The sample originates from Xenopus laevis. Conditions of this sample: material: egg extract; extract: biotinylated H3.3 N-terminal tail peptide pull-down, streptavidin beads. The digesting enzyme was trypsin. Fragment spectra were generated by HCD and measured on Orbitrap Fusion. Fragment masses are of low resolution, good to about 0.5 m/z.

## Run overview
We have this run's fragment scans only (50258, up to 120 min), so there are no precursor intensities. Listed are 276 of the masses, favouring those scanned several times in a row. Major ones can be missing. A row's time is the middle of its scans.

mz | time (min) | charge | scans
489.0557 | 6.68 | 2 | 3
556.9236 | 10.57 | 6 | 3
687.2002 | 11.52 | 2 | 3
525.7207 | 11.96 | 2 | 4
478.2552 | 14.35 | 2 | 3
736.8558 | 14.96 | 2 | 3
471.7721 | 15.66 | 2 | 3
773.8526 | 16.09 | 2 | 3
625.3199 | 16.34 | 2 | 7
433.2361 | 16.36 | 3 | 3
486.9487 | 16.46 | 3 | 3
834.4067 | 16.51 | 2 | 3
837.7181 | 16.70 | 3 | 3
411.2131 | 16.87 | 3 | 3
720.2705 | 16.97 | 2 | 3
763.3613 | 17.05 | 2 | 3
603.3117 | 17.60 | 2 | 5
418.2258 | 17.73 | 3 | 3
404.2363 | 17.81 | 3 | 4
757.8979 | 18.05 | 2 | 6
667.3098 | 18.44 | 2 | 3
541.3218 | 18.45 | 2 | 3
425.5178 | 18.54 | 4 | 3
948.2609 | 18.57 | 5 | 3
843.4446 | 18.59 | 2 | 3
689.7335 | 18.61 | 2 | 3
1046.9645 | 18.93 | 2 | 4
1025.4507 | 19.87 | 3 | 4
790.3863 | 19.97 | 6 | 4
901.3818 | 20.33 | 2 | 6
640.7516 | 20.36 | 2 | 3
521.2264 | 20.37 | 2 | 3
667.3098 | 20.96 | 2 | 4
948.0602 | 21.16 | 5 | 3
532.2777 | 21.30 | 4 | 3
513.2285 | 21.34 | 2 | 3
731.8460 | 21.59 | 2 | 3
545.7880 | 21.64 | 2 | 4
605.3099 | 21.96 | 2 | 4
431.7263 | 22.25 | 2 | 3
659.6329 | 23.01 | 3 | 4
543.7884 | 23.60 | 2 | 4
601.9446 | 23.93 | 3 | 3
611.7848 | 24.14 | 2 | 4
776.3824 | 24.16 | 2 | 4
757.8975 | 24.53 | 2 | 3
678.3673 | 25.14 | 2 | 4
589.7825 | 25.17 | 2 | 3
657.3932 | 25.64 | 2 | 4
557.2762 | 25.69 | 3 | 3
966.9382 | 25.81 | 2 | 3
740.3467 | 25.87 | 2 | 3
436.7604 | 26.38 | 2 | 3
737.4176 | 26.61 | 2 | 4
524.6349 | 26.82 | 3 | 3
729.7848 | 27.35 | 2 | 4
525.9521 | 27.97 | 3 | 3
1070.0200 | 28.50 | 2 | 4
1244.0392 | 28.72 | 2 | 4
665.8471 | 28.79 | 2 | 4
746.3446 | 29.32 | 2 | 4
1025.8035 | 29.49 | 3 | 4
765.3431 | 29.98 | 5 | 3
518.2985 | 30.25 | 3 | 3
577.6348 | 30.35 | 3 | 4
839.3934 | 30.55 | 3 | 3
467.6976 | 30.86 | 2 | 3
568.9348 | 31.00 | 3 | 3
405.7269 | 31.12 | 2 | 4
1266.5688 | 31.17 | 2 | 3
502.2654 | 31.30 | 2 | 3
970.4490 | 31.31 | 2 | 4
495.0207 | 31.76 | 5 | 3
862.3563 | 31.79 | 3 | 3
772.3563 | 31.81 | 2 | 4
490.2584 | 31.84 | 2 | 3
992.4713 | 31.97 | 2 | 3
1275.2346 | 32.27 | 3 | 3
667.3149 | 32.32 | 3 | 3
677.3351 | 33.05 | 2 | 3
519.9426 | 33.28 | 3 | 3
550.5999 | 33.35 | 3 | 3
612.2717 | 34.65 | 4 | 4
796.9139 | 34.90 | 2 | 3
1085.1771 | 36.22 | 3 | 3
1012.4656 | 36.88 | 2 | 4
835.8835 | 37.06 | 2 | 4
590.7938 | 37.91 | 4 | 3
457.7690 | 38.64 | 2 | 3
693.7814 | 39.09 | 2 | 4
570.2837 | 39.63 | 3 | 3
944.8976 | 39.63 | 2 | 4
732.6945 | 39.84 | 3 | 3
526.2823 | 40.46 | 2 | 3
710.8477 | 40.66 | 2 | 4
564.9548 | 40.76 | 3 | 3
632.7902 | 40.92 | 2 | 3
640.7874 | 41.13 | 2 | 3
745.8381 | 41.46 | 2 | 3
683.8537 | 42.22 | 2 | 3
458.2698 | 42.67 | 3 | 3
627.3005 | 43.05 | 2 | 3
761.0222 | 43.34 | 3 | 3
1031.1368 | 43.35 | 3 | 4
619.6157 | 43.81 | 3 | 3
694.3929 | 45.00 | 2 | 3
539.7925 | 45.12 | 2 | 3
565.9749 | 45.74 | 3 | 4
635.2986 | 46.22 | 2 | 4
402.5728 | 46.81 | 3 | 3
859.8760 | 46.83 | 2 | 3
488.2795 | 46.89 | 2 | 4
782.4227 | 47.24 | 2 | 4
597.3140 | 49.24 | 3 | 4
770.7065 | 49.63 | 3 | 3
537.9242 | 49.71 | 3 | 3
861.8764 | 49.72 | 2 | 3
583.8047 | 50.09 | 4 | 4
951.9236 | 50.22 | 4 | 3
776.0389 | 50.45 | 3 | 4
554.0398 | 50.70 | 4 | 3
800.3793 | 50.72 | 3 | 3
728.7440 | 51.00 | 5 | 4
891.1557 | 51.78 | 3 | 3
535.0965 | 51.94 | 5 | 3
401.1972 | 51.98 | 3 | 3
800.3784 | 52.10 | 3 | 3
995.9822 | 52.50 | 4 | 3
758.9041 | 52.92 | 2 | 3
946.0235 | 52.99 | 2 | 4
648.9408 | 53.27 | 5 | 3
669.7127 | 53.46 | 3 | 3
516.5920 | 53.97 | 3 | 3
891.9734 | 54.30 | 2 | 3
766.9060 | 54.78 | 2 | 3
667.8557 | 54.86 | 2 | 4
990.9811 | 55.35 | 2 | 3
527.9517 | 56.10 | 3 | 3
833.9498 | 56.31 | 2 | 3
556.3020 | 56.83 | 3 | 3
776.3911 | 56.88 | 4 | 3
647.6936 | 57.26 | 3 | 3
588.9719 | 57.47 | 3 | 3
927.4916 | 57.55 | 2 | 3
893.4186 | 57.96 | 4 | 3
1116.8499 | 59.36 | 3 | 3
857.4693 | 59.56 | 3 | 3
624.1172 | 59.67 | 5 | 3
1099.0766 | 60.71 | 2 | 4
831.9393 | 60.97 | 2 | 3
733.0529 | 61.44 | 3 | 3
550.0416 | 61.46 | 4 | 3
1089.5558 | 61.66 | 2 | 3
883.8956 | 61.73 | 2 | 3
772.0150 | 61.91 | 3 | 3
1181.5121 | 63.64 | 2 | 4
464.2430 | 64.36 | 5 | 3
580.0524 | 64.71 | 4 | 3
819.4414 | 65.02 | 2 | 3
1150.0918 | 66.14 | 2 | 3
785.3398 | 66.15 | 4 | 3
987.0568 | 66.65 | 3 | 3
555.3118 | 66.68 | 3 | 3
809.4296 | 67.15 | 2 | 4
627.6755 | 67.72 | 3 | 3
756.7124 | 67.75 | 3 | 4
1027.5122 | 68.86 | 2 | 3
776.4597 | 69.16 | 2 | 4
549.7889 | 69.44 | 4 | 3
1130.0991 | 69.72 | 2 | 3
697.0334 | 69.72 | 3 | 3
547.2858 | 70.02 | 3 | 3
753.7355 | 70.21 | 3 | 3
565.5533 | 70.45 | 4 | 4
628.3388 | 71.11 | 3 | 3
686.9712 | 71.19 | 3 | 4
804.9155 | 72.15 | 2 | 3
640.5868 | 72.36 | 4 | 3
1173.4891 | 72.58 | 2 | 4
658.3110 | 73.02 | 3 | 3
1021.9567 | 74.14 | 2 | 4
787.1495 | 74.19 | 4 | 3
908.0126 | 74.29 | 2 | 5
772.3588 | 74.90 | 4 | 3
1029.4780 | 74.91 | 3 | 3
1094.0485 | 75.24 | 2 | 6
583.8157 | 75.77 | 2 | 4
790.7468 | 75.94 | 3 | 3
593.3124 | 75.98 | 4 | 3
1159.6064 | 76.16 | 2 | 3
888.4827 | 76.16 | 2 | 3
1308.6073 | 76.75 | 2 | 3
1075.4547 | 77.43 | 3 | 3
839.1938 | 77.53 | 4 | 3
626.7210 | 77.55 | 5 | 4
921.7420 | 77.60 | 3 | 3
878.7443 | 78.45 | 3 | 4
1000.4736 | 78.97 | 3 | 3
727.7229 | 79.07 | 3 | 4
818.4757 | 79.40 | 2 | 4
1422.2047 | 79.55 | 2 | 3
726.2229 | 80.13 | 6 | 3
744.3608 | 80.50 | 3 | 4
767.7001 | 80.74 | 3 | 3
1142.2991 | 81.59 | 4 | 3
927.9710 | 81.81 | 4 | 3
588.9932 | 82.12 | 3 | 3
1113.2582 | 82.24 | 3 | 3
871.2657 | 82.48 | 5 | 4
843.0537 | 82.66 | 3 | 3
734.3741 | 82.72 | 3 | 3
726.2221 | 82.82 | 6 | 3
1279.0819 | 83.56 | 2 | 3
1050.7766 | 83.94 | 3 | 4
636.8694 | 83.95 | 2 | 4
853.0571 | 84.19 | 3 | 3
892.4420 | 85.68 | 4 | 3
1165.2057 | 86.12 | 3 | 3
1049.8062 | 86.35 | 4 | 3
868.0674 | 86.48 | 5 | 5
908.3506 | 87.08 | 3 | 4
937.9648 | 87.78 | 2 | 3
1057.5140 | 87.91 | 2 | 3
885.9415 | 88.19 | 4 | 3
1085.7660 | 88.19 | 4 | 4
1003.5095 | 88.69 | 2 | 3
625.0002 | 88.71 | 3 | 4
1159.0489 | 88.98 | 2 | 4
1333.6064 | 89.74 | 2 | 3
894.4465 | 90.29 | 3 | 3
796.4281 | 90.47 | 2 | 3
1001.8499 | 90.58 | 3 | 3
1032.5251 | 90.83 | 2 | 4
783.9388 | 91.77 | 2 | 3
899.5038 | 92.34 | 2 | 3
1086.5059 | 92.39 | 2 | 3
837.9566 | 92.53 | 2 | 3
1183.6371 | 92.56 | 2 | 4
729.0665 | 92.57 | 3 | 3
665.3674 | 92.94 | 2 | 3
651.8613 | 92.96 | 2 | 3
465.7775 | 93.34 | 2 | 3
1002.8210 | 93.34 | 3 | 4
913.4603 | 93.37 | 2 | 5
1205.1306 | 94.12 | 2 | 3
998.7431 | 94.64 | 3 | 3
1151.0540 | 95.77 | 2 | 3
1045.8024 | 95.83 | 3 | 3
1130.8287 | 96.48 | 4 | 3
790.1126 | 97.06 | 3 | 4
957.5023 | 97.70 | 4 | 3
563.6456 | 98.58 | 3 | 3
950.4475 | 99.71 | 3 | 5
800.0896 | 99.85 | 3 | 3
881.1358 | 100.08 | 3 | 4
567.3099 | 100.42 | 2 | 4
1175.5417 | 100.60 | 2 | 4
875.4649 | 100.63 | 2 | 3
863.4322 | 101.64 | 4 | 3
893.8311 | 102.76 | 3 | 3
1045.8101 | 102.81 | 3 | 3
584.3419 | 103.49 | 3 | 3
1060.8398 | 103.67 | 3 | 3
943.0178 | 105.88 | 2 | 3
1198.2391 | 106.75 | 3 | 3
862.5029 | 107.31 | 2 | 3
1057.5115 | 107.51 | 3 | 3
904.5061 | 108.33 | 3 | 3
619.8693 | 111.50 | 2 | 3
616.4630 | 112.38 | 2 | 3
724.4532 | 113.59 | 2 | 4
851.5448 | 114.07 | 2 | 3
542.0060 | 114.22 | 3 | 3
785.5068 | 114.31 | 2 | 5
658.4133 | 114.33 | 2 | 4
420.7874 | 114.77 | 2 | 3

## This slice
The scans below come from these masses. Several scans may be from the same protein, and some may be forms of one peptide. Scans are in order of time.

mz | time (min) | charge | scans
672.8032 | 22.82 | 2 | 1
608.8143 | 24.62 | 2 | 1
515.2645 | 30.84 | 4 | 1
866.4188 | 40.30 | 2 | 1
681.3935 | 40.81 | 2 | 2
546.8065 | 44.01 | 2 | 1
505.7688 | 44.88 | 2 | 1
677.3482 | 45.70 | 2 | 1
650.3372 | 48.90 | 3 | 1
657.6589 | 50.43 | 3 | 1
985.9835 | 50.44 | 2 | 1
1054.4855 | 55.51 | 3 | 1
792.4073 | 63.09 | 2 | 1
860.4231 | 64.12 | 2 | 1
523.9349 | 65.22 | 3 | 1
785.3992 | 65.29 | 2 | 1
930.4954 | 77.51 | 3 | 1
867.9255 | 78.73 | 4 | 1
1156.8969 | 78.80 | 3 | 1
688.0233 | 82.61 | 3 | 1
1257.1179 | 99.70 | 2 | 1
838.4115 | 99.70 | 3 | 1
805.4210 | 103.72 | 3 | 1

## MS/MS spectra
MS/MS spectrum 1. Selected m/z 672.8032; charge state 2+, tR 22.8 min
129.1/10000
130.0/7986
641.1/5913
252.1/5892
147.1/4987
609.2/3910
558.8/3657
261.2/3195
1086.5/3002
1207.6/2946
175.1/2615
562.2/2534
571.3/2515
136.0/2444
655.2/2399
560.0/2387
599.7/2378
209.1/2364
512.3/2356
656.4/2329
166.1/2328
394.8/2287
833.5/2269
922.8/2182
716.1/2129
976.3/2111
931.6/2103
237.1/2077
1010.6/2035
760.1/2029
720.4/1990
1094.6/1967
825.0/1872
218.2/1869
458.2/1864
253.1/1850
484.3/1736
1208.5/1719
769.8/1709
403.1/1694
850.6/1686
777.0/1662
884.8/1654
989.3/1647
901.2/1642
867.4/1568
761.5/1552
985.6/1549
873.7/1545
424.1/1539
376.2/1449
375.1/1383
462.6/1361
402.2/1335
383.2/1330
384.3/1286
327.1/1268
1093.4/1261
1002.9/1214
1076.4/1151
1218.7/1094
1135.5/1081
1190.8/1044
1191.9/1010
Best hit: HNMEIGTWDNK - very high, 99%
Protein: YTH domain-containing family protein (ythdf2.S, Q6NTK2)
Ions assigned: y1-H2O (129.1), b2 (252.1), y1 (147.1), y2 (261.2), y10 (1207.6), y4 (562.2), b4 (512.3), y7 (833.5), y6 (720.4), a4 (484.3), y10 isotope (1208.5), y3 (376.2), b3 (383.2), y9 (1093.4)

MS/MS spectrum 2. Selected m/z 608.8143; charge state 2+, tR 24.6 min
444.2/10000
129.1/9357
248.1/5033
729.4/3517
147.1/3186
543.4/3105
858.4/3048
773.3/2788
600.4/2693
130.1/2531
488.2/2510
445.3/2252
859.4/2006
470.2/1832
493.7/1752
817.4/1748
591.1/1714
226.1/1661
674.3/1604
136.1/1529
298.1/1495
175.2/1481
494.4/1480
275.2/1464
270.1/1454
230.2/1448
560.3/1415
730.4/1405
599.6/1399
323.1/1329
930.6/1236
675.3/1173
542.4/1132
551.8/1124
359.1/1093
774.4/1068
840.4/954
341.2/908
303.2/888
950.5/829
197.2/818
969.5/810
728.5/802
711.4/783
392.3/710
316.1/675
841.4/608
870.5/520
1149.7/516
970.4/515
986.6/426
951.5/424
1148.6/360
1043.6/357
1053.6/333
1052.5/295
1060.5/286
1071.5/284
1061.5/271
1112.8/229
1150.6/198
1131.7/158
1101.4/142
Best hit: DDKEWVPVTK - very high, 99%
Protein: Small ribosomal subunit protein uS5 (rps2.S, A0A1L8EQX4)
Ions assigned: y4 (444.2), y1-H2O (129.1), y2 (248.1), y6 (729.4), y1 (147.1), y5 (543.4), y7 (858.4), b6 (773.3), b4 (488.2), y4 isotope (445.3), y7 isotope (859.4), b4-H2O (470.2), y8++ (493.7), b5 (674.3), y2-H2O (230.2), y6 isotope (730.4), prec-H2O++ (599.6), y9-H2O++ (542.4), y9++ (551.8), b3 (359.1), b6 isotope (774.4), b3-H2O (341.2), b8 or y8-NH3 (969.5), y6-H2O (711.4), b7 (870.5), y8 (986.6), b9-H2O (1052.5)

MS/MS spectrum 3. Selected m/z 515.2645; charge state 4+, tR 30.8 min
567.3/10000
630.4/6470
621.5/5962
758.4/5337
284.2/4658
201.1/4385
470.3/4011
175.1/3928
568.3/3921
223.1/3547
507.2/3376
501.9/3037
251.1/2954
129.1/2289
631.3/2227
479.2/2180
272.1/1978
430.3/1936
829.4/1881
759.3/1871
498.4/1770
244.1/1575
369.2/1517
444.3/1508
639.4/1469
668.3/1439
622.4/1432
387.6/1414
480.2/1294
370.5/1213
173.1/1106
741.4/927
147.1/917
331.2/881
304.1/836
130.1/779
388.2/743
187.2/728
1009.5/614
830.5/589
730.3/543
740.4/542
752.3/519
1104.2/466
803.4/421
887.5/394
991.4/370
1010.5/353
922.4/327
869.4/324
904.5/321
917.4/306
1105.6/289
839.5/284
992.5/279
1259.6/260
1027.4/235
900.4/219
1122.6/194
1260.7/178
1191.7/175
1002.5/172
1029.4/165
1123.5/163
Best hit: HIIDTHGLDTSSITPTGHR - very high, 99%
Protein: Dihydrolipoamide acetyltransferase component of pyruvate dehydrogenase complex (XELAEV_18024502mg, A0A974HL21)
Ions assigned: y5 (567.3), b12-H2O++ (630.4), y5++ (284.2), y4 (470.3), y1 (175.1), y5 isotope (568.3), a2 (223.1), b9++ (501.9), b2 (251.1), b4 (479.2), y3 (369.2), b8++ (444.3), b12++ (639.4), y6 (668.3), b7++ (387.6), b8 (887.5), b8-H2O (869.4), y17++ (904.5), b12-H2O (1259.6), b12-H2O isotope (1260.7), b9 (1002.5)

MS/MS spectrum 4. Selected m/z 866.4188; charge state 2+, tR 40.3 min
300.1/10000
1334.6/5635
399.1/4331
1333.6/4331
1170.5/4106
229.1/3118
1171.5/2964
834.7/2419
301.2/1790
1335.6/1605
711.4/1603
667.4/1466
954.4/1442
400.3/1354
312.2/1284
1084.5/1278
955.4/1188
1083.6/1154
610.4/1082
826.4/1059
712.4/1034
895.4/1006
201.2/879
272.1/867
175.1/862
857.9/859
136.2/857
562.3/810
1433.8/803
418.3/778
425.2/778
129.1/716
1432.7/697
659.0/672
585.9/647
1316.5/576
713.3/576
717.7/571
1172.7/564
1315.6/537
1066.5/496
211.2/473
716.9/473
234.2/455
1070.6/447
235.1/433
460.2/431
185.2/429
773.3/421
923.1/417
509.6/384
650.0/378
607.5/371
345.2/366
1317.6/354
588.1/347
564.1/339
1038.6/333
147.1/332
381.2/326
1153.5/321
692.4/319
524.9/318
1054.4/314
Best hit: no confident match

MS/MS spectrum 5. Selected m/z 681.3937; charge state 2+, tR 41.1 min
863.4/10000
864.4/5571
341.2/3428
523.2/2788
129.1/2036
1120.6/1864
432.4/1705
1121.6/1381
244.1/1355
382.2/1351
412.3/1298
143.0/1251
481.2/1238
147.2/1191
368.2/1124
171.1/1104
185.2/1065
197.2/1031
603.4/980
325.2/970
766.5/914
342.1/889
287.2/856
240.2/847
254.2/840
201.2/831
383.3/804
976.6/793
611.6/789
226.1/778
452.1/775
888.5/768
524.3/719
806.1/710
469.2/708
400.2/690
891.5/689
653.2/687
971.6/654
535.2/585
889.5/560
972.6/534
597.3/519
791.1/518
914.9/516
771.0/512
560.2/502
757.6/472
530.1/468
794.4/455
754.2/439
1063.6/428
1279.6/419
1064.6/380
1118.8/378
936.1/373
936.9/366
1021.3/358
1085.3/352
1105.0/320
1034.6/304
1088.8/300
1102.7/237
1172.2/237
Best hit: AAVGSLPPASVAPPK - very high, 99%
Protein: YTH domain-containing family protein (ythdf2.S, Q6NTK2)
Ions assigned: y9 (863.4), y9 isotope (864.4), y3 (341.2), y11-H2O++ (523.2), y1-H2O (129.1), y12 (1120.6), y9++ (432.4), y12 isotope (1121.6), y2 (244.1), y4 (412.3), b2 (143.0), b6-H2O (481.2), y1 (147.2), b5-H2O (368.2), y8 (766.5), y10 (976.6), y2-H2O (226.1), y11 (1063.6), y12-H2O (1102.7)

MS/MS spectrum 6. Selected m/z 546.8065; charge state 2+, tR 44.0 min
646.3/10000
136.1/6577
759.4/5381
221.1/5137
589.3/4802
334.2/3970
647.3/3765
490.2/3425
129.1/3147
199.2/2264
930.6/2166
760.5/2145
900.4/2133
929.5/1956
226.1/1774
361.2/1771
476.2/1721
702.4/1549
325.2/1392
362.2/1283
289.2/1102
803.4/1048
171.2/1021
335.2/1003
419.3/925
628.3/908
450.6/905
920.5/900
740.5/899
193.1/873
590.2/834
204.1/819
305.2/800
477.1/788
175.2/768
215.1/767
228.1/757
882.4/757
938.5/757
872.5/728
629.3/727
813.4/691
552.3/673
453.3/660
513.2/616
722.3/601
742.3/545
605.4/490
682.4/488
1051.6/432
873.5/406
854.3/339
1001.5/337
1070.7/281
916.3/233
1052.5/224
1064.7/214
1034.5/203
Best hit: YGLIGLNGTGK - very high, 99%
Protein: ATP-binding cassette sub-family F member 2 (abcf2.S, A0A8J0SYL0)
Ions assigned: y7 (646.3), y8 (759.4), b2 (221.1), y6 (589.3), b3 (334.2), y7 isotope (647.3), y1-H2O (129.1), y8 isotope (760.5), y10 (929.5), y5 (476.2), y4 (362.2), a4 (419.3), y7-H2O (628.3), a2 (193.1), y6 isotope (590.2), y2 (204.1), y3 (305.2), y8-NH3 (742.3)

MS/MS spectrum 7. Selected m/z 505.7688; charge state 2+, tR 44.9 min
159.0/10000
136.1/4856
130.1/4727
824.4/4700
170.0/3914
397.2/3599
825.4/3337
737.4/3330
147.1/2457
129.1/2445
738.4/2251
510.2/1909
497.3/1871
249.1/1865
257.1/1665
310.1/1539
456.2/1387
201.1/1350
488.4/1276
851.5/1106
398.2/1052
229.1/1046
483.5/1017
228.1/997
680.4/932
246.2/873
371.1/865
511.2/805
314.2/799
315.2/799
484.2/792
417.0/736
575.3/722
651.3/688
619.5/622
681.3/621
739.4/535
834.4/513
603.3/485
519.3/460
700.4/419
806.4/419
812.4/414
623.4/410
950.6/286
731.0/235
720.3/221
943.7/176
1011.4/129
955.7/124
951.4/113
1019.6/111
Best hit: WSGGILSYK - very high, 99%
Protein: ATP-binding cassette sub-family F member 2 (abcf2.S, A0A8J0SYL0)
Ions assigned: Y immonium (136.1), y1-NH3 (130.1), y8 (824.4), y3 (397.2), y7 (737.4), y1 (147.1), y1-H2O (129.1), y4 (510.2), b2-NH3 (257.1), y2 (310.1), y3 isotope (398.2), y6 (680.4), a2 (246.2), y4 isotope (511.2), b3-NH3 (314.2), y8-H2O (806.4), y5 (623.4), y7-NH3 (720.3)

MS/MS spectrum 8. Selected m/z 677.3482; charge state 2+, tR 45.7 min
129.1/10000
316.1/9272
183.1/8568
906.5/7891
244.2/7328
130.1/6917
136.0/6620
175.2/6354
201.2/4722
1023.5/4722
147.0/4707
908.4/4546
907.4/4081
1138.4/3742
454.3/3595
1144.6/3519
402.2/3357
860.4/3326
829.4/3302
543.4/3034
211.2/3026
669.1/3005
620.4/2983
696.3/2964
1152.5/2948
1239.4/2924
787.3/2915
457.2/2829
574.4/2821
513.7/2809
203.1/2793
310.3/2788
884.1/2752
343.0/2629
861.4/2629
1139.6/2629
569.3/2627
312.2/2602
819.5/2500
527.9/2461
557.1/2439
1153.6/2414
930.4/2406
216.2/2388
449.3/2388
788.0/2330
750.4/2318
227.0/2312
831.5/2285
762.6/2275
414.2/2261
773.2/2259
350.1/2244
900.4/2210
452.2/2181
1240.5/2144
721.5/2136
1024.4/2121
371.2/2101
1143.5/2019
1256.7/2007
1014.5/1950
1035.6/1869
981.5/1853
Best hit: PLENLDEEGLPK - very high, 99%
Protein: a variant or close relative of 26S proteasome non-ATPase regulatory subunit 6 (psmd6.L, Q7ZYE1)
Ions assigned: y1-H2O (129.1), a2 (183.1), y2 (244.2), y1 (147.0), b4 (454.3), y5 (543.4), b2 (211.2), y7 (787.3), a3 (312.2), y4 (414.2), y8 (900.4), y10 (1143.5), y11 (1256.7), y9 (1014.5)

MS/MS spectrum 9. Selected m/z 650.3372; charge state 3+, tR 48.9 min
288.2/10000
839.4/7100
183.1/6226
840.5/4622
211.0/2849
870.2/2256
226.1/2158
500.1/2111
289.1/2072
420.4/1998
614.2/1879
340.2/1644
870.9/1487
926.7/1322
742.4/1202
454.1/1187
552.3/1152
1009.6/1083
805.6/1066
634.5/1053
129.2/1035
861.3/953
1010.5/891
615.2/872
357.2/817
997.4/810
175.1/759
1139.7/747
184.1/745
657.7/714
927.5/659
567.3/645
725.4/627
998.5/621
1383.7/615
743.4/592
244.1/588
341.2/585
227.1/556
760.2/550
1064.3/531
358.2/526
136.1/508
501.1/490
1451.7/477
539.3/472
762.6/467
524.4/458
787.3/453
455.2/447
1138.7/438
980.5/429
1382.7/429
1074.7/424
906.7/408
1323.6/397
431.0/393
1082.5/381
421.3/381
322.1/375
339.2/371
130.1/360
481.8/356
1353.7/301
Relative to scan 8, the neutral mass is about 595.31 Da heavier. Shared peaks include that scan's b2 and b4. Moved by the same mass: that scan's y1 to 742.4 (y6 here), y2 to 839.4 (y7 here), y4 to 1009.6 (y9 here), y5 to 1138.7 (y10 here), y7 to 1382.7 (y12 here).
Best hit: PLENLDEEGLPKNPDLR - very high, 99%
Protein: a variant or close relative of 26S proteasome non-ATPase regulatory subunit 6 (psmd6.L, Q7ZYE1)
Ions assigned: y2 (288.2), y7 (839.4), a2 (183.1), y7 isotope (840.5), b2 (211.0), y15++ (870.2), y4 (500.1), y7++ (420.4), y5 (614.2), b3 (340.2), y16++ (926.7), y6 (742.4), b4 (454.1), y9 (1009.6), y14++ (805.6), y11++ (634.5), y15-H2O++ or y15-NH3++ (861.3), y5 isotope (615.2), b9 (997.4), y1 (175.1), b5 (567.3), b9 isotope (998.5), y6 isotope (743.4), y4 isotope (501.1), a5 (539.3), b4 isotope (455.2), y10 (1138.7), b9-NH3 (980.5), y12 (1382.7), b3-H2O (322.1)

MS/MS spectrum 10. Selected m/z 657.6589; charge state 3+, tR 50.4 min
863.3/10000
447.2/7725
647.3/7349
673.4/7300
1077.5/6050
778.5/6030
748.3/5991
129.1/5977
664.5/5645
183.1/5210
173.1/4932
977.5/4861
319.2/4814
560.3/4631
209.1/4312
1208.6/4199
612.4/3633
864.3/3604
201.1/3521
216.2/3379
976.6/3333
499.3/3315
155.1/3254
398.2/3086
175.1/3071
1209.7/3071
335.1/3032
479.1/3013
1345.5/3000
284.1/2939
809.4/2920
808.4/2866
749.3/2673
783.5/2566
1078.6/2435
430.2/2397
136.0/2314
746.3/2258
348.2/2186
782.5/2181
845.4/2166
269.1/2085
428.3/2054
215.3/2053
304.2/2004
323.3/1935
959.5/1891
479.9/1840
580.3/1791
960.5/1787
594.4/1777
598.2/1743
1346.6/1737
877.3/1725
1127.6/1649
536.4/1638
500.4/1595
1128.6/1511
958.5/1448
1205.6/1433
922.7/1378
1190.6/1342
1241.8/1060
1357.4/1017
Best hit: EATNPIHMTLDTSLQGSR - very high, 99%
Protein: Eukaryotic translation initiation factor 3 subunit F (EIF3F, A0A248RGK4)
Ions assigned: y8 (863.3), y4 (447.2), y6 (647.3), y12++ (673.4), y10 (1077.5), y14++ (778.5), y7 (748.3), b2-H2O (183.1), a2 (173.1), y3 (319.2), y5 (560.3), y11 (1208.6), b11++ (612.4), y8 isotope (864.3), b2 (201.1), y9 (976.6), y1 (175.1), y11 isotope (1209.7), y12 (1345.5), b3-H2O (284.1), y7 isotope (749.3), y10 isotope (1078.6), y4-NH3 (430.2), b7-NH3 (746.3), y8-H2O (845.4), y9-NH3 (959.5), y12 isotope (1346.6), y9-H2O (958.5), y11-H2O (1190.6)

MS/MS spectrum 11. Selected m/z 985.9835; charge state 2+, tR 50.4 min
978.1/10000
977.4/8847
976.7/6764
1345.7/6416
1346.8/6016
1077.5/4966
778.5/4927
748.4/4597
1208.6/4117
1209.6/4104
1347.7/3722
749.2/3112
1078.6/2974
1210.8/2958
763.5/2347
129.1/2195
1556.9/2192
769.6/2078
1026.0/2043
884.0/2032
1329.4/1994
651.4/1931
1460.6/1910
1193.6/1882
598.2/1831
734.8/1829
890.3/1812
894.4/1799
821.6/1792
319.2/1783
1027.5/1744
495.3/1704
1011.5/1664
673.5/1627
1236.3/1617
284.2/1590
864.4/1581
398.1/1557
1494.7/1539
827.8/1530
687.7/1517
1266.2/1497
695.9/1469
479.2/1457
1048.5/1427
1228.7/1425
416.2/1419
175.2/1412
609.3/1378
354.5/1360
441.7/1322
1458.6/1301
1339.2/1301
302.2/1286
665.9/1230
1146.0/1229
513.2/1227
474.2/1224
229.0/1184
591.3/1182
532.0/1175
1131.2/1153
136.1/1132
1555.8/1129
The same neutral mass as scan 10, at another charge and at about the same time. The peaks in common include scan 10's y1, y3, y7, y10, y11, y12, y12++ and y14++.
Best hit: EATNPIHMTLDTSLQGSR - very high, 99%
Protein: Eukaryotic translation initiation factor 3 subunit F (EIF3F, A0A248RGK4)
Ions assigned: y12 (1345.7), y12 isotope (1346.8), y10 (1077.5), y14++ (778.5), y7 (748.4), y11 (1208.6), y10 isotope (1078.6), b7 (763.5), a6 (598.2), b8 (894.4), y3 (319.2), b5-H2O (495.3), y12++ (673.5), b3-H2O (284.2), b4-H2O (398.1), b4 (416.2), y1 (175.2), b6-NH3 (609.3), y13 (1458.6), b3 (302.2), b5 (513.2), y14 (1555.8)

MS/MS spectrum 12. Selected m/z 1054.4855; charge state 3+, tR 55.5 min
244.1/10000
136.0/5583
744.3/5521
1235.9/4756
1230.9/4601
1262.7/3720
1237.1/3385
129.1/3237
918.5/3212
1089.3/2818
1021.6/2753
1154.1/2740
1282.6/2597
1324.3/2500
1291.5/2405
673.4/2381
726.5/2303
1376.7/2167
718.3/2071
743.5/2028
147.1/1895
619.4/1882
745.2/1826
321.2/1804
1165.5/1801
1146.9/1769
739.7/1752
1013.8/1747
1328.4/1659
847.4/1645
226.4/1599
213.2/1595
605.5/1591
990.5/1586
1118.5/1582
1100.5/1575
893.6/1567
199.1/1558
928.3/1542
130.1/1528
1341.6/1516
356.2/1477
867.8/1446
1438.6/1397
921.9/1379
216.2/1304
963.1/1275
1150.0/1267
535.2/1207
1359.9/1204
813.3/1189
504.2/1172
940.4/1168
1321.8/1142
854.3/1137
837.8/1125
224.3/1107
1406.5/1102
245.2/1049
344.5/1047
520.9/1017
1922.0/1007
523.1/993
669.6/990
Best hit: KDNEDAAPEELEQQSTNGSSLAEVDEVTR - high, 90%
Protein: ATP-binding cassette sub-family F member 2 (abcf2.S, A0A8J0SYL0)
Ions assigned: b2 or b4++ (244.1), b7 (744.3), y12 (1262.7), y8 (918.5), b6 (673.4), y13 (1376.7), y6 (718.3), y5 (619.4), b7 isotope (745.2), y14++ (739.7), y7 (847.4), y10 (1118.5), y10-H2O (1100.5), b16++ (893.6), b12 (1341.6), a2 (216.2), y4 (504.2)

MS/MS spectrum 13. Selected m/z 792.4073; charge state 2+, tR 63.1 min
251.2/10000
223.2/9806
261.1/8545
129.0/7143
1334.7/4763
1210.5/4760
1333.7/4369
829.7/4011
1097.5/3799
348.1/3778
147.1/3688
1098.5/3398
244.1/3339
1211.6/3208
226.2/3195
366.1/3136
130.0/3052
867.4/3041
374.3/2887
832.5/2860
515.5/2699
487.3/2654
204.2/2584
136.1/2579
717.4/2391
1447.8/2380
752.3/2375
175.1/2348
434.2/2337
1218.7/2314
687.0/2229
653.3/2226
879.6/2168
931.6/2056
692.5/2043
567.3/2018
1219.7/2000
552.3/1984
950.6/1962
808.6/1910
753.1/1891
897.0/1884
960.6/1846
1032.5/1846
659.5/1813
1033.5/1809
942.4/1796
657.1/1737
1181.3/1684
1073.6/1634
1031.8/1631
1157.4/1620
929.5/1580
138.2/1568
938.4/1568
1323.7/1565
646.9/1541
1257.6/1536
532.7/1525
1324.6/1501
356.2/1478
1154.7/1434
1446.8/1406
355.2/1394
Best hit: HLDWTVDTELLNK - very high, 99%
Protein: a variant or close relative of 26S proteasome non-ATPase regulatory subunit 6 (psmd6.L, Q7ZYE1)
Ions assigned: b2 (251.2), a2 (223.2), y2 (261.1), y1-H2O (129.0), b10 (1210.5), y11 (1333.7), b9 (1097.5), b3-H2O (348.1), y1 (147.1), y2-NH3 (244.1), b10 isotope (1211.6), b3 (366.1), b7 (867.4), y3 (374.3), y7 (832.5), y4 (487.3), y6 (717.4), b6 (752.3), b7++ (434.2), y10 (1218.7), b5 (653.3), y8 (931.6), y10 isotope (1219.7), b4 (552.3), y9 (1032.5), b11 (1323.7), b11 isotope (1324.6), y3-H2O (356.2), y12 (1446.8)

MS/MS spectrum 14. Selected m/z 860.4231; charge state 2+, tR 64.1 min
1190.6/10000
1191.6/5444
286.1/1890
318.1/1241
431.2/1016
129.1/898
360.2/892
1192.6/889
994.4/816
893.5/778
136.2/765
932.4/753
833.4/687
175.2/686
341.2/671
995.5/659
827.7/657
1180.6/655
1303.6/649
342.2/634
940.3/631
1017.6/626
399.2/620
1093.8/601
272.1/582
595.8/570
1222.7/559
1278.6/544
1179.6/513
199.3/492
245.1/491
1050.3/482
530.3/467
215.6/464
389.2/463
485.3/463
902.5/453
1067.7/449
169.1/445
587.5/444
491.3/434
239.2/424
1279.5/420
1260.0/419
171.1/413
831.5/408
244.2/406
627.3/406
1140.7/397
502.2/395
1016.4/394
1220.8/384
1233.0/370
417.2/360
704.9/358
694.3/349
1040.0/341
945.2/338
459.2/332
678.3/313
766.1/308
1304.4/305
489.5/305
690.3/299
Best hit: VADMLPVTAENFQER - very high, 99%
Protein: Cytoplasmic 60S subunit biogenesis factor ZNF622 (znf622.L, A0A8J1KV82)
Ions assigned: y10 (1190.6), y10 isotope (1191.6), b3 (286.1), y8 (994.4), y7 (893.5), y1 (175.2), y8 isotope (995.5), y11 (1303.6), b4-H2O (399.2), b5 (530.3), a4 (389.2), b2 (171.1), b6 (627.3), a5 (502.2), b4 (417.2), y11 isotope (1304.4)

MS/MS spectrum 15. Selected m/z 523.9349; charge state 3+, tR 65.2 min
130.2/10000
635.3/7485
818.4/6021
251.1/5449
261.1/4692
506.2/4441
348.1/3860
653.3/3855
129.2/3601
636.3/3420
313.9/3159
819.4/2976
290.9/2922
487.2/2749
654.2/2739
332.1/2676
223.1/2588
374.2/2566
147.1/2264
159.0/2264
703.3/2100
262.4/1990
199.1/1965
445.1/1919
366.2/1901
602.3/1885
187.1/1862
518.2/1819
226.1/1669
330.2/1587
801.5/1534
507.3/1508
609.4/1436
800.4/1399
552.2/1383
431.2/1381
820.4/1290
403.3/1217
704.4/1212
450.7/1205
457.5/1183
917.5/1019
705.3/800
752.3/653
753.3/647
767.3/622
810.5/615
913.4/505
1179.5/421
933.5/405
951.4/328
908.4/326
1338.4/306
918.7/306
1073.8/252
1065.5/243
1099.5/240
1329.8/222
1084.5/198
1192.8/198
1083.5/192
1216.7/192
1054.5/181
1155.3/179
Best hit: HLDWTVDTDLLNK - very high, 99%
Protein: 26S proteasome non-ATPase regulatory subunit 6 (psmd6.L, Q7ZYE1)
Ions assigned: b5-H2O (635.3), y7 (818.4), b2 (251.1), y2 (261.1), b3-H2O (348.1), b5 (653.3), y1-H2O (129.2), b5-H2O isotope (636.3), y7 isotope (819.4), y4 (487.2), a2 (223.1), y3 (374.2), y1 (147.1), W immonium (159.0), y6 or b12-H2O++ (703.3), b3 (366.2), y5 (602.3), prec-H2O+++ (518.2), y7-H2O (800.4), b4 (552.2), y8-NH3++ or y8-H2O++ (450.7), y8 (917.5), b6 (752.3), y8 isotope (918.7), b9-H2O (1065.5), b9 (1083.5)

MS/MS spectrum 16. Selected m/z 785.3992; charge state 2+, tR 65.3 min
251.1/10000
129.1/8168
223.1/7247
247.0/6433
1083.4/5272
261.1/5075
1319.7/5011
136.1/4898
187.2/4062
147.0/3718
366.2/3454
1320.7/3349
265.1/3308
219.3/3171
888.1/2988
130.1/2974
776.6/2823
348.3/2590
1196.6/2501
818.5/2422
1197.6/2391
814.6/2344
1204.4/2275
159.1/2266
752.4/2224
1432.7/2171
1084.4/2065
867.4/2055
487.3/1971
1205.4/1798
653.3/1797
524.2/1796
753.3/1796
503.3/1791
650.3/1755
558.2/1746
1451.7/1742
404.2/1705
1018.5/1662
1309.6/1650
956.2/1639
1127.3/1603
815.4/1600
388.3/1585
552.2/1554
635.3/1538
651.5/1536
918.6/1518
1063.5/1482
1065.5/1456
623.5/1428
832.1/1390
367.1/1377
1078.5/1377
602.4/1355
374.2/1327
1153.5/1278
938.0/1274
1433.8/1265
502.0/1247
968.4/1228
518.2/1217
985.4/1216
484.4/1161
Same neutral mass as scan 15, at another charge and at about the same time. The peaks in common include that scan's b6, b9, y1, y2, y3, y4, y5 and y7.
Best hit: HLDWTVDTDLLNK - very high, 99%
Protein: 26S proteasome non-ATPase regulatory subunit 6 (psmd6.L, Q7ZYE1)
Ions assigned: b2 (251.1), y1-H2O (129.1), a2 (223.1), b9 (1083.4), y2 (261.1), y11 (1319.7), y1 (147.0), b3 (366.2), y11 isotope (1320.7), prec-H2O++ (776.6), b3-H2O (348.3), b10 (1196.6), y7 (818.5), W immonium (159.1), b6 (752.4), y12 (1432.7), b9 isotope (1084.4), b7 (867.4), y4 (487.3), b5 (653.3), a4 (524.2), y9 (1018.5), b11 (1309.6), b4 (552.2), b5-H2O (635.3), b9-H2O (1065.5), y5 (602.4), y3 (374.2), y12 isotope (1433.8), b8 (968.4)

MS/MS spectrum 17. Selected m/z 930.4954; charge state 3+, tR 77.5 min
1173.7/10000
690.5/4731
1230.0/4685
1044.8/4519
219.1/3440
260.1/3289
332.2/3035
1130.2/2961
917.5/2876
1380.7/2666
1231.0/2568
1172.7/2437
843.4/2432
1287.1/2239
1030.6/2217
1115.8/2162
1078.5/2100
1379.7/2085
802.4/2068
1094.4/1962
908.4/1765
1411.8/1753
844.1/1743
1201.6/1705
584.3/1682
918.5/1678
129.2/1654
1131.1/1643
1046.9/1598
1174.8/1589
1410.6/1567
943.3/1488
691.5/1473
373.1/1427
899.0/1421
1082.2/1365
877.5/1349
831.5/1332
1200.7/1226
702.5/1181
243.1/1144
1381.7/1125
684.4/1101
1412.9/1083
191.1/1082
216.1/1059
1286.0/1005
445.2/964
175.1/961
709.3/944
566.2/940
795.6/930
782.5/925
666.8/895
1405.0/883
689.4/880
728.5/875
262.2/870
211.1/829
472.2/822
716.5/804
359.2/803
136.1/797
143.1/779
Best hit: SMLLSAVGGREVPIPDHIDIYHLTR - very high, 99%
Protein: ATP-binding cassette sub-family F member 2 (abcf2.S, A0A8J0SYL0)
Ions assigned: y11++ (690.5), y22++ (1230.0), y18++ (1044.8), b2 (219.1), b3 (332.2), y7 (917.5), y8 (1030.6), y11 (1379.7), y6 (802.4), y19++ (1094.4), b22++ (1201.6), y9++ (584.3), y7 isotope (918.5), b12 (1200.7), b7 (702.5), b7-H2O (684.4), a2 (191.1), b4 (445.2), y1 (175.1), y13++ (795.6), y21+++ (782.5), y5 (689.4), Y immonium (136.1)

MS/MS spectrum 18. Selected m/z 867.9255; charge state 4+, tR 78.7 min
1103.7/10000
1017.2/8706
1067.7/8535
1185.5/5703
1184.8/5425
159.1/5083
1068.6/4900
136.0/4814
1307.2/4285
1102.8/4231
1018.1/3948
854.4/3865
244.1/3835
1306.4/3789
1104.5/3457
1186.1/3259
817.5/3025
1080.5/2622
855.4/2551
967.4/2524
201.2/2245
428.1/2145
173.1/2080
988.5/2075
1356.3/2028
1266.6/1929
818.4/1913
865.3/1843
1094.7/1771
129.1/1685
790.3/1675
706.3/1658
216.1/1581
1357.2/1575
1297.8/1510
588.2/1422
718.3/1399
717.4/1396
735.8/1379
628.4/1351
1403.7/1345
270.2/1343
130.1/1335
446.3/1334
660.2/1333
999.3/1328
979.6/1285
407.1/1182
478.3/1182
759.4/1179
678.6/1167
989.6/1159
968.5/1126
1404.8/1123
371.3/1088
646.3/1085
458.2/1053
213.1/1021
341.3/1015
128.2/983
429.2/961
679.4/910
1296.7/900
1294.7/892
Best hit: VTSTEQIVGWYATGNDITEHSVLIHEYYSR - very high, 99%
Protein: Eukaryotic translation initiation factor 3 subunit F (EIF3F, A0A248RGK4)
Ions assigned: y17++ (1017.2), y18++ (1067.7), y20++ (1184.8), W immonium (159.1), Y immonium (136.0), y6 (854.4), y22++ (1306.4), b22-H2O++ (1186.1), y13++ (817.5), y8 (1080.5), y6 isotope (855.4), y7 (967.4), b2 (201.2), a2 (173.1), y16++ (988.5), y10 (1266.6), y20+++ (790.3), y4 (588.2), y5 (717.4), y19+++ (735.8), b6-H2O (628.4), y11 (1403.7), b3-H2O (270.2), y16-H2O++ (979.6), y3-H2O (407.1), b7 (759.4), y17+++ (678.6), y7 isotope (968.5), y11 isotope (1404.8), b6 (646.3), y3++ (213.1)

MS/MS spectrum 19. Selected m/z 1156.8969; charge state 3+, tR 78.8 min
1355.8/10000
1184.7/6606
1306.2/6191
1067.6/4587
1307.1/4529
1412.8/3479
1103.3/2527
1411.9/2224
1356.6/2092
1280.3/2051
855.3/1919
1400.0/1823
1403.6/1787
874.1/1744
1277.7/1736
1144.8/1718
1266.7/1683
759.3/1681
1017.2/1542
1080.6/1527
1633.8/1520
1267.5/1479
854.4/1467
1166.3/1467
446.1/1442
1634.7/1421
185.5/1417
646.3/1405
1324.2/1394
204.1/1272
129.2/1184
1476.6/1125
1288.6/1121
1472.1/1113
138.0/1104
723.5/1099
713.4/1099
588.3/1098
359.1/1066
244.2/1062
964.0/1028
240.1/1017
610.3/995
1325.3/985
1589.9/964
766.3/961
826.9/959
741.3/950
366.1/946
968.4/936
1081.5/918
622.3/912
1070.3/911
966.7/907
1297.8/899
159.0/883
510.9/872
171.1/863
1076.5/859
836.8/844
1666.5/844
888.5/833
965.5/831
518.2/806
Same neutral mass as scan 18, at another charge and at about the same time. Recurring here: scan 18's y6, y8, y10, y11, y17++, y18++, y20++ and y22++.
Best hit: VTSTEQIVGWYATGNDITEHSVLIHEYYSR - very high, 99%
Protein: Eukaryotic translation initiation factor 3 subunit F (EIF3F, A0A248RGK4)
Ions assigned: y23++ (1355.8), y20++ (1184.7), y22++ (1306.2), y18++ (1067.6), y19++ (1103.3), y11 (1403.6), y14++ (874.1), y21++ (1277.7), y10 (1266.7), b7 (759.3), y17++ (1017.2), y8 (1080.6), y13 (1633.8), y10 isotope (1267.5), y6 (854.4), b6 (646.3), y25++ or b14-NH3 (1476.6), y4 (588.3), y5++ (359.1), b7-H2O (741.3), y8 isotope (1081.5), W immonium (159.0), b5 (518.2)

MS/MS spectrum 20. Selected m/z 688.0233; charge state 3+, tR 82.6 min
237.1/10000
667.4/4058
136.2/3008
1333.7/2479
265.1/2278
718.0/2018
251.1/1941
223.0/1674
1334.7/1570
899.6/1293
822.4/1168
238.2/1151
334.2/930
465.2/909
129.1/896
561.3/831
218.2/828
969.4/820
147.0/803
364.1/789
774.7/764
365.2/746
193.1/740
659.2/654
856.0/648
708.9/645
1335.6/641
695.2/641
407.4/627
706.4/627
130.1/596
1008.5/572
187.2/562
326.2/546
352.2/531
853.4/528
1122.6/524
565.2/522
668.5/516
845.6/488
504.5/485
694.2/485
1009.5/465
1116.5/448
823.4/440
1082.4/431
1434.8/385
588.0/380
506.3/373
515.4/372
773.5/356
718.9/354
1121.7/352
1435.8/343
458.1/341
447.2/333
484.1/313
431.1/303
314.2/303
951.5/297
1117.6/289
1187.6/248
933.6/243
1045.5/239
Best hit: TYSYLTPDLWKETVFAK - very high, 99%
Protein: a variant or close relative of Small ribosomal subunit protein uS5 (rps2.S, A0A1L8EQX4)
Ions assigned: a2 (237.1), y11++ (667.4), Y immonium (136.2), y11 (1333.7), b2 (265.1), y12++ (718.0), y11 isotope (1334.7), y15++ (899.6), y7 (822.4), b3-H2O (334.2), y1-H2O (129.1), y9++ (561.3), y2 (218.2), y1 (147.0), y14++ (856.0), y12-H2O++ (708.9), y8 (1008.5), b3 (352.2), y8 isotope (1009.5), y7 isotope (823.4), y12 (1434.8), y9 (1121.7), y12 isotope (1435.8), y4-NH3 (447.2)

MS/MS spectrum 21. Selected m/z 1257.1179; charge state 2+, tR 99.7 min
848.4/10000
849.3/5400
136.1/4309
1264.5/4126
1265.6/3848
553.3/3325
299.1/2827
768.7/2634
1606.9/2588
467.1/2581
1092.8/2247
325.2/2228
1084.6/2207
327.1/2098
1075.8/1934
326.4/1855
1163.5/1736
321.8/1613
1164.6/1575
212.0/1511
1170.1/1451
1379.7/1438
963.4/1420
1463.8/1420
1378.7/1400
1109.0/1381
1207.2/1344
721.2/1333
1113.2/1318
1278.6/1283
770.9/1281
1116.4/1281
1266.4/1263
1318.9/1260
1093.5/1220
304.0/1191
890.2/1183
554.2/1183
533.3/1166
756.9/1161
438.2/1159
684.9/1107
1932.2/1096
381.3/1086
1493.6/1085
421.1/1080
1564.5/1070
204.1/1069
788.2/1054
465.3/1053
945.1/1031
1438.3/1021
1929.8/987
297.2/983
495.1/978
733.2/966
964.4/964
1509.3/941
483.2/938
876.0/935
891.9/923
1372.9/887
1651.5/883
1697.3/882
Best hit: YYVSAPNILDITAEDPSENFVR - high, 90%
Protein: Histone acetyltransferase type B catalytic subunit (hat1.L, Q641D5)
Ions assigned: y7 (848.4), y7 isotope (849.3), y11 (1264.5), y11 isotope (1265.6), a2 (299.1), b2 (327.1), y10 (1163.5), y10 isotope (1164.6), y8 (963.4), y3 (421.1), y17 (1929.8), b4-H2O (495.1), y8 isotope (964.4)

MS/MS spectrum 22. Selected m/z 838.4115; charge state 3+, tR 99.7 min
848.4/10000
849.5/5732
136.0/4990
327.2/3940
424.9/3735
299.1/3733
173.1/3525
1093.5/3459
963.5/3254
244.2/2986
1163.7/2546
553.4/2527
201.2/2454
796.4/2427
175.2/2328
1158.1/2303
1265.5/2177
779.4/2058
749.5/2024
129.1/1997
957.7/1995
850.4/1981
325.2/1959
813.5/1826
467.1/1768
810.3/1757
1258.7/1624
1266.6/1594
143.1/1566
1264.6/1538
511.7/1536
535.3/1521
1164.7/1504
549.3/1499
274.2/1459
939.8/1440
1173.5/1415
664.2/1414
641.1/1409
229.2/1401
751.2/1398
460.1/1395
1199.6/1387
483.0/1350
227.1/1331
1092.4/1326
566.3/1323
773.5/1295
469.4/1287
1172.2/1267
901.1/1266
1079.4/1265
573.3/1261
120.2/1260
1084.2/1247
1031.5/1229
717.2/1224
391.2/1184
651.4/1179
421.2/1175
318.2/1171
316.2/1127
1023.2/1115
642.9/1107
The same neutral mass as scan 21, in a different charge state and at about the same time. Recurring here: scan 21's b2, y3, y7, y8, y10 and y11.
Best hit: YYVSAPNILDITAEDPSENFVR - very high, 99%
Protein: Histone acetyltransferase type B catalytic subunit (hat1.L, Q641D5)
Ions assigned: y7 (848.4), y7 isotope (849.5), Y immonium (136.0), b2 (327.2), y7++ (424.9), a2 (299.1), y8 (963.5), y10 (1163.7), y1 (175.2), y11 (1264.6), y4 (535.3), y10 isotope (1164.7), y2 (274.2), y5 (664.2), y6 (751.2), y9 (1092.4), b5-H2O (566.3), F immonium (120.2), y3 (421.2)

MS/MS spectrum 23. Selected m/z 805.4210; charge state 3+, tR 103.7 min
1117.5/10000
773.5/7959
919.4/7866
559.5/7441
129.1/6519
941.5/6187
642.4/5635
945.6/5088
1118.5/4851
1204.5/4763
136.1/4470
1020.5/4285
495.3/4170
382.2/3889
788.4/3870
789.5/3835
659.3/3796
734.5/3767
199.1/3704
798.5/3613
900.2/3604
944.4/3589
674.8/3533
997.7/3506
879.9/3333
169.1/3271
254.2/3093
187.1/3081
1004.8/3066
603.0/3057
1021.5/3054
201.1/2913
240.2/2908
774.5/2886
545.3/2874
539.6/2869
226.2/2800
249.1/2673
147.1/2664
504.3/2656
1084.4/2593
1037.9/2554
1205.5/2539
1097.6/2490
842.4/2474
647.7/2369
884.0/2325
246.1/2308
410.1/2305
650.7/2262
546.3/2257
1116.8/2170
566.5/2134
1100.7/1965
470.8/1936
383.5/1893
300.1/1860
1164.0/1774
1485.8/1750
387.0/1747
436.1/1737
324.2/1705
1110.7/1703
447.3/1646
Best hit: GVPGVQIFMPALSPTMEEGNIVK - very high, 99%
Protein: Dihydrolipoamide acetyltransferase component of pyruvate dehydrogenase complex (XELAEV_18024502mg, A0A974HL21)
Ions assigned: y10 (1117.5), y8 (919.4), y10++ (559.5), a2 or y1-H2O (129.1), y10 isotope (1118.5), y11 (1204.5), y9 (1020.5), y7 (788.4), y6 (659.3), b8 (798.5), b3 (254.2), y11++ (603.0), y9 isotope (1021.5), y1 (147.1), y11 isotope (1205.5), b11 (1097.6), y2 (246.1), b5 (410.1), y14 (1485.8)

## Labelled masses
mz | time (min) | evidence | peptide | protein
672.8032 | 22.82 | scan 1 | HNMEIGTWDNK | ythdf2.S
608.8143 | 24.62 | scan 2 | DDKEWVPVTK | rps2.S
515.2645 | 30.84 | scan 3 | HIIDTHGLDTSSITPTGHR | Dihydrolipoamide acetyltransferase component of pyruvate dehydrogenase complex (A0A974HL21)
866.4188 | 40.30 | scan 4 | unassigned | -
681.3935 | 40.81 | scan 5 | AAVGSLPPASVAPPK | ythdf2.S
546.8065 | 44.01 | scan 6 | YGLIGLNGTGK | abcf2.S
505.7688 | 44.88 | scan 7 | WSGGILSYK | abcf2.S
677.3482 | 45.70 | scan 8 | PLENLDEEGLPK | a variant or close relative of psmd6.L
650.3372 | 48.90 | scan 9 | PLENLDEEGLPKNPDLR | a variant or close relative of psmd6.L
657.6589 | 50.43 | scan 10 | EATNPIHMTLDTSLQGSR | EIF3F
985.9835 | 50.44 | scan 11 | EATNPIHMTLDTSLQGSR | EIF3F
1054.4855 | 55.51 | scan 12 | KDNEDAAPEELEQQSTNGSSLAEVDEVTR | abcf2.S
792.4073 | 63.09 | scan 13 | HLDWTVDTELLNK | a variant or close relative of psmd6.L
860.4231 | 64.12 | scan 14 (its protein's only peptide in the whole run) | VADMLPVTAENFQER | znf622.L (rests on one peptide)
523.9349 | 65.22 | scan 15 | HLDWTVDTDLLNK | psmd6.L
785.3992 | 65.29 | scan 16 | HLDWTVDTDLLNK | psmd6.L
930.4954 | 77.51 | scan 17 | SMLLSAVGGREVPIPDHIDIYHLTR | abcf2.S
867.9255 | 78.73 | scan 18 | VTSTEQIVGWYATGNDITEHSVLIHEYYSR | EIF3F
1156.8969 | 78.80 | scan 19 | VTSTEQIVGWYATGNDITEHSVLIHEYYSR | EIF3F
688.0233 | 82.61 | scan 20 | TYSYLTPDLWKETVFAK | a variant or close relative of rps2.S
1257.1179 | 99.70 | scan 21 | YYVSAPNILDITAEDPSENFVR | hat1.L
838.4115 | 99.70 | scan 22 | YYVSAPNILDITAEDPSENFVR | hat1.L
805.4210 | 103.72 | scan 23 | GVPGVQIFMPALSPTMEEGNIVK | Dihydrolipoamide acetyltransferase component of pyruvate dehydrogenase complex (A0A974HL21)

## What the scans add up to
- Scans 1 and 5: 2 peptides of YTH domain-containing family protein (ythdf2.S, Q6NTK2). These scans cover residues 198-212 and 244-254 of its 494 residues.
- Scans 2 and 20: 2 peptides of Small ribosomal subunit protein uS5 (rps2.S, A0A1L8EQX4) or of its close relatives.
- Scans 3 and 23: 2 peptides of Dihydrolipoamide acetyltransferase component of pyruvate dehydrogenase complex (XELAEV_18024502mg, A0A974HL21). These scans cover residues 40-62 and 171-189 of its 484 residues.
- Scans 6, 7, 12 and 17: 4 peptides of ATP-binding cassette sub-family F member 2 (abcf2.S, A0A8J0SYL0). These scans cover residues 25-53, 109-144 and 589-597 of its 614 residues.
- Scans 8, 9, 13, 15 and 16: 4 peptides of 26S proteasome non-ATPase regulatory subunit 6 (psmd6.L, Q7ZYE1) or of its close relatives.
- Scans 10, 11, 18 and 19: 2 peptides of Eukaryotic translation initiation factor 3 subunit F (EIF3F, A0A248RGK4). These scans cover residues 91-138 of its 308 residues.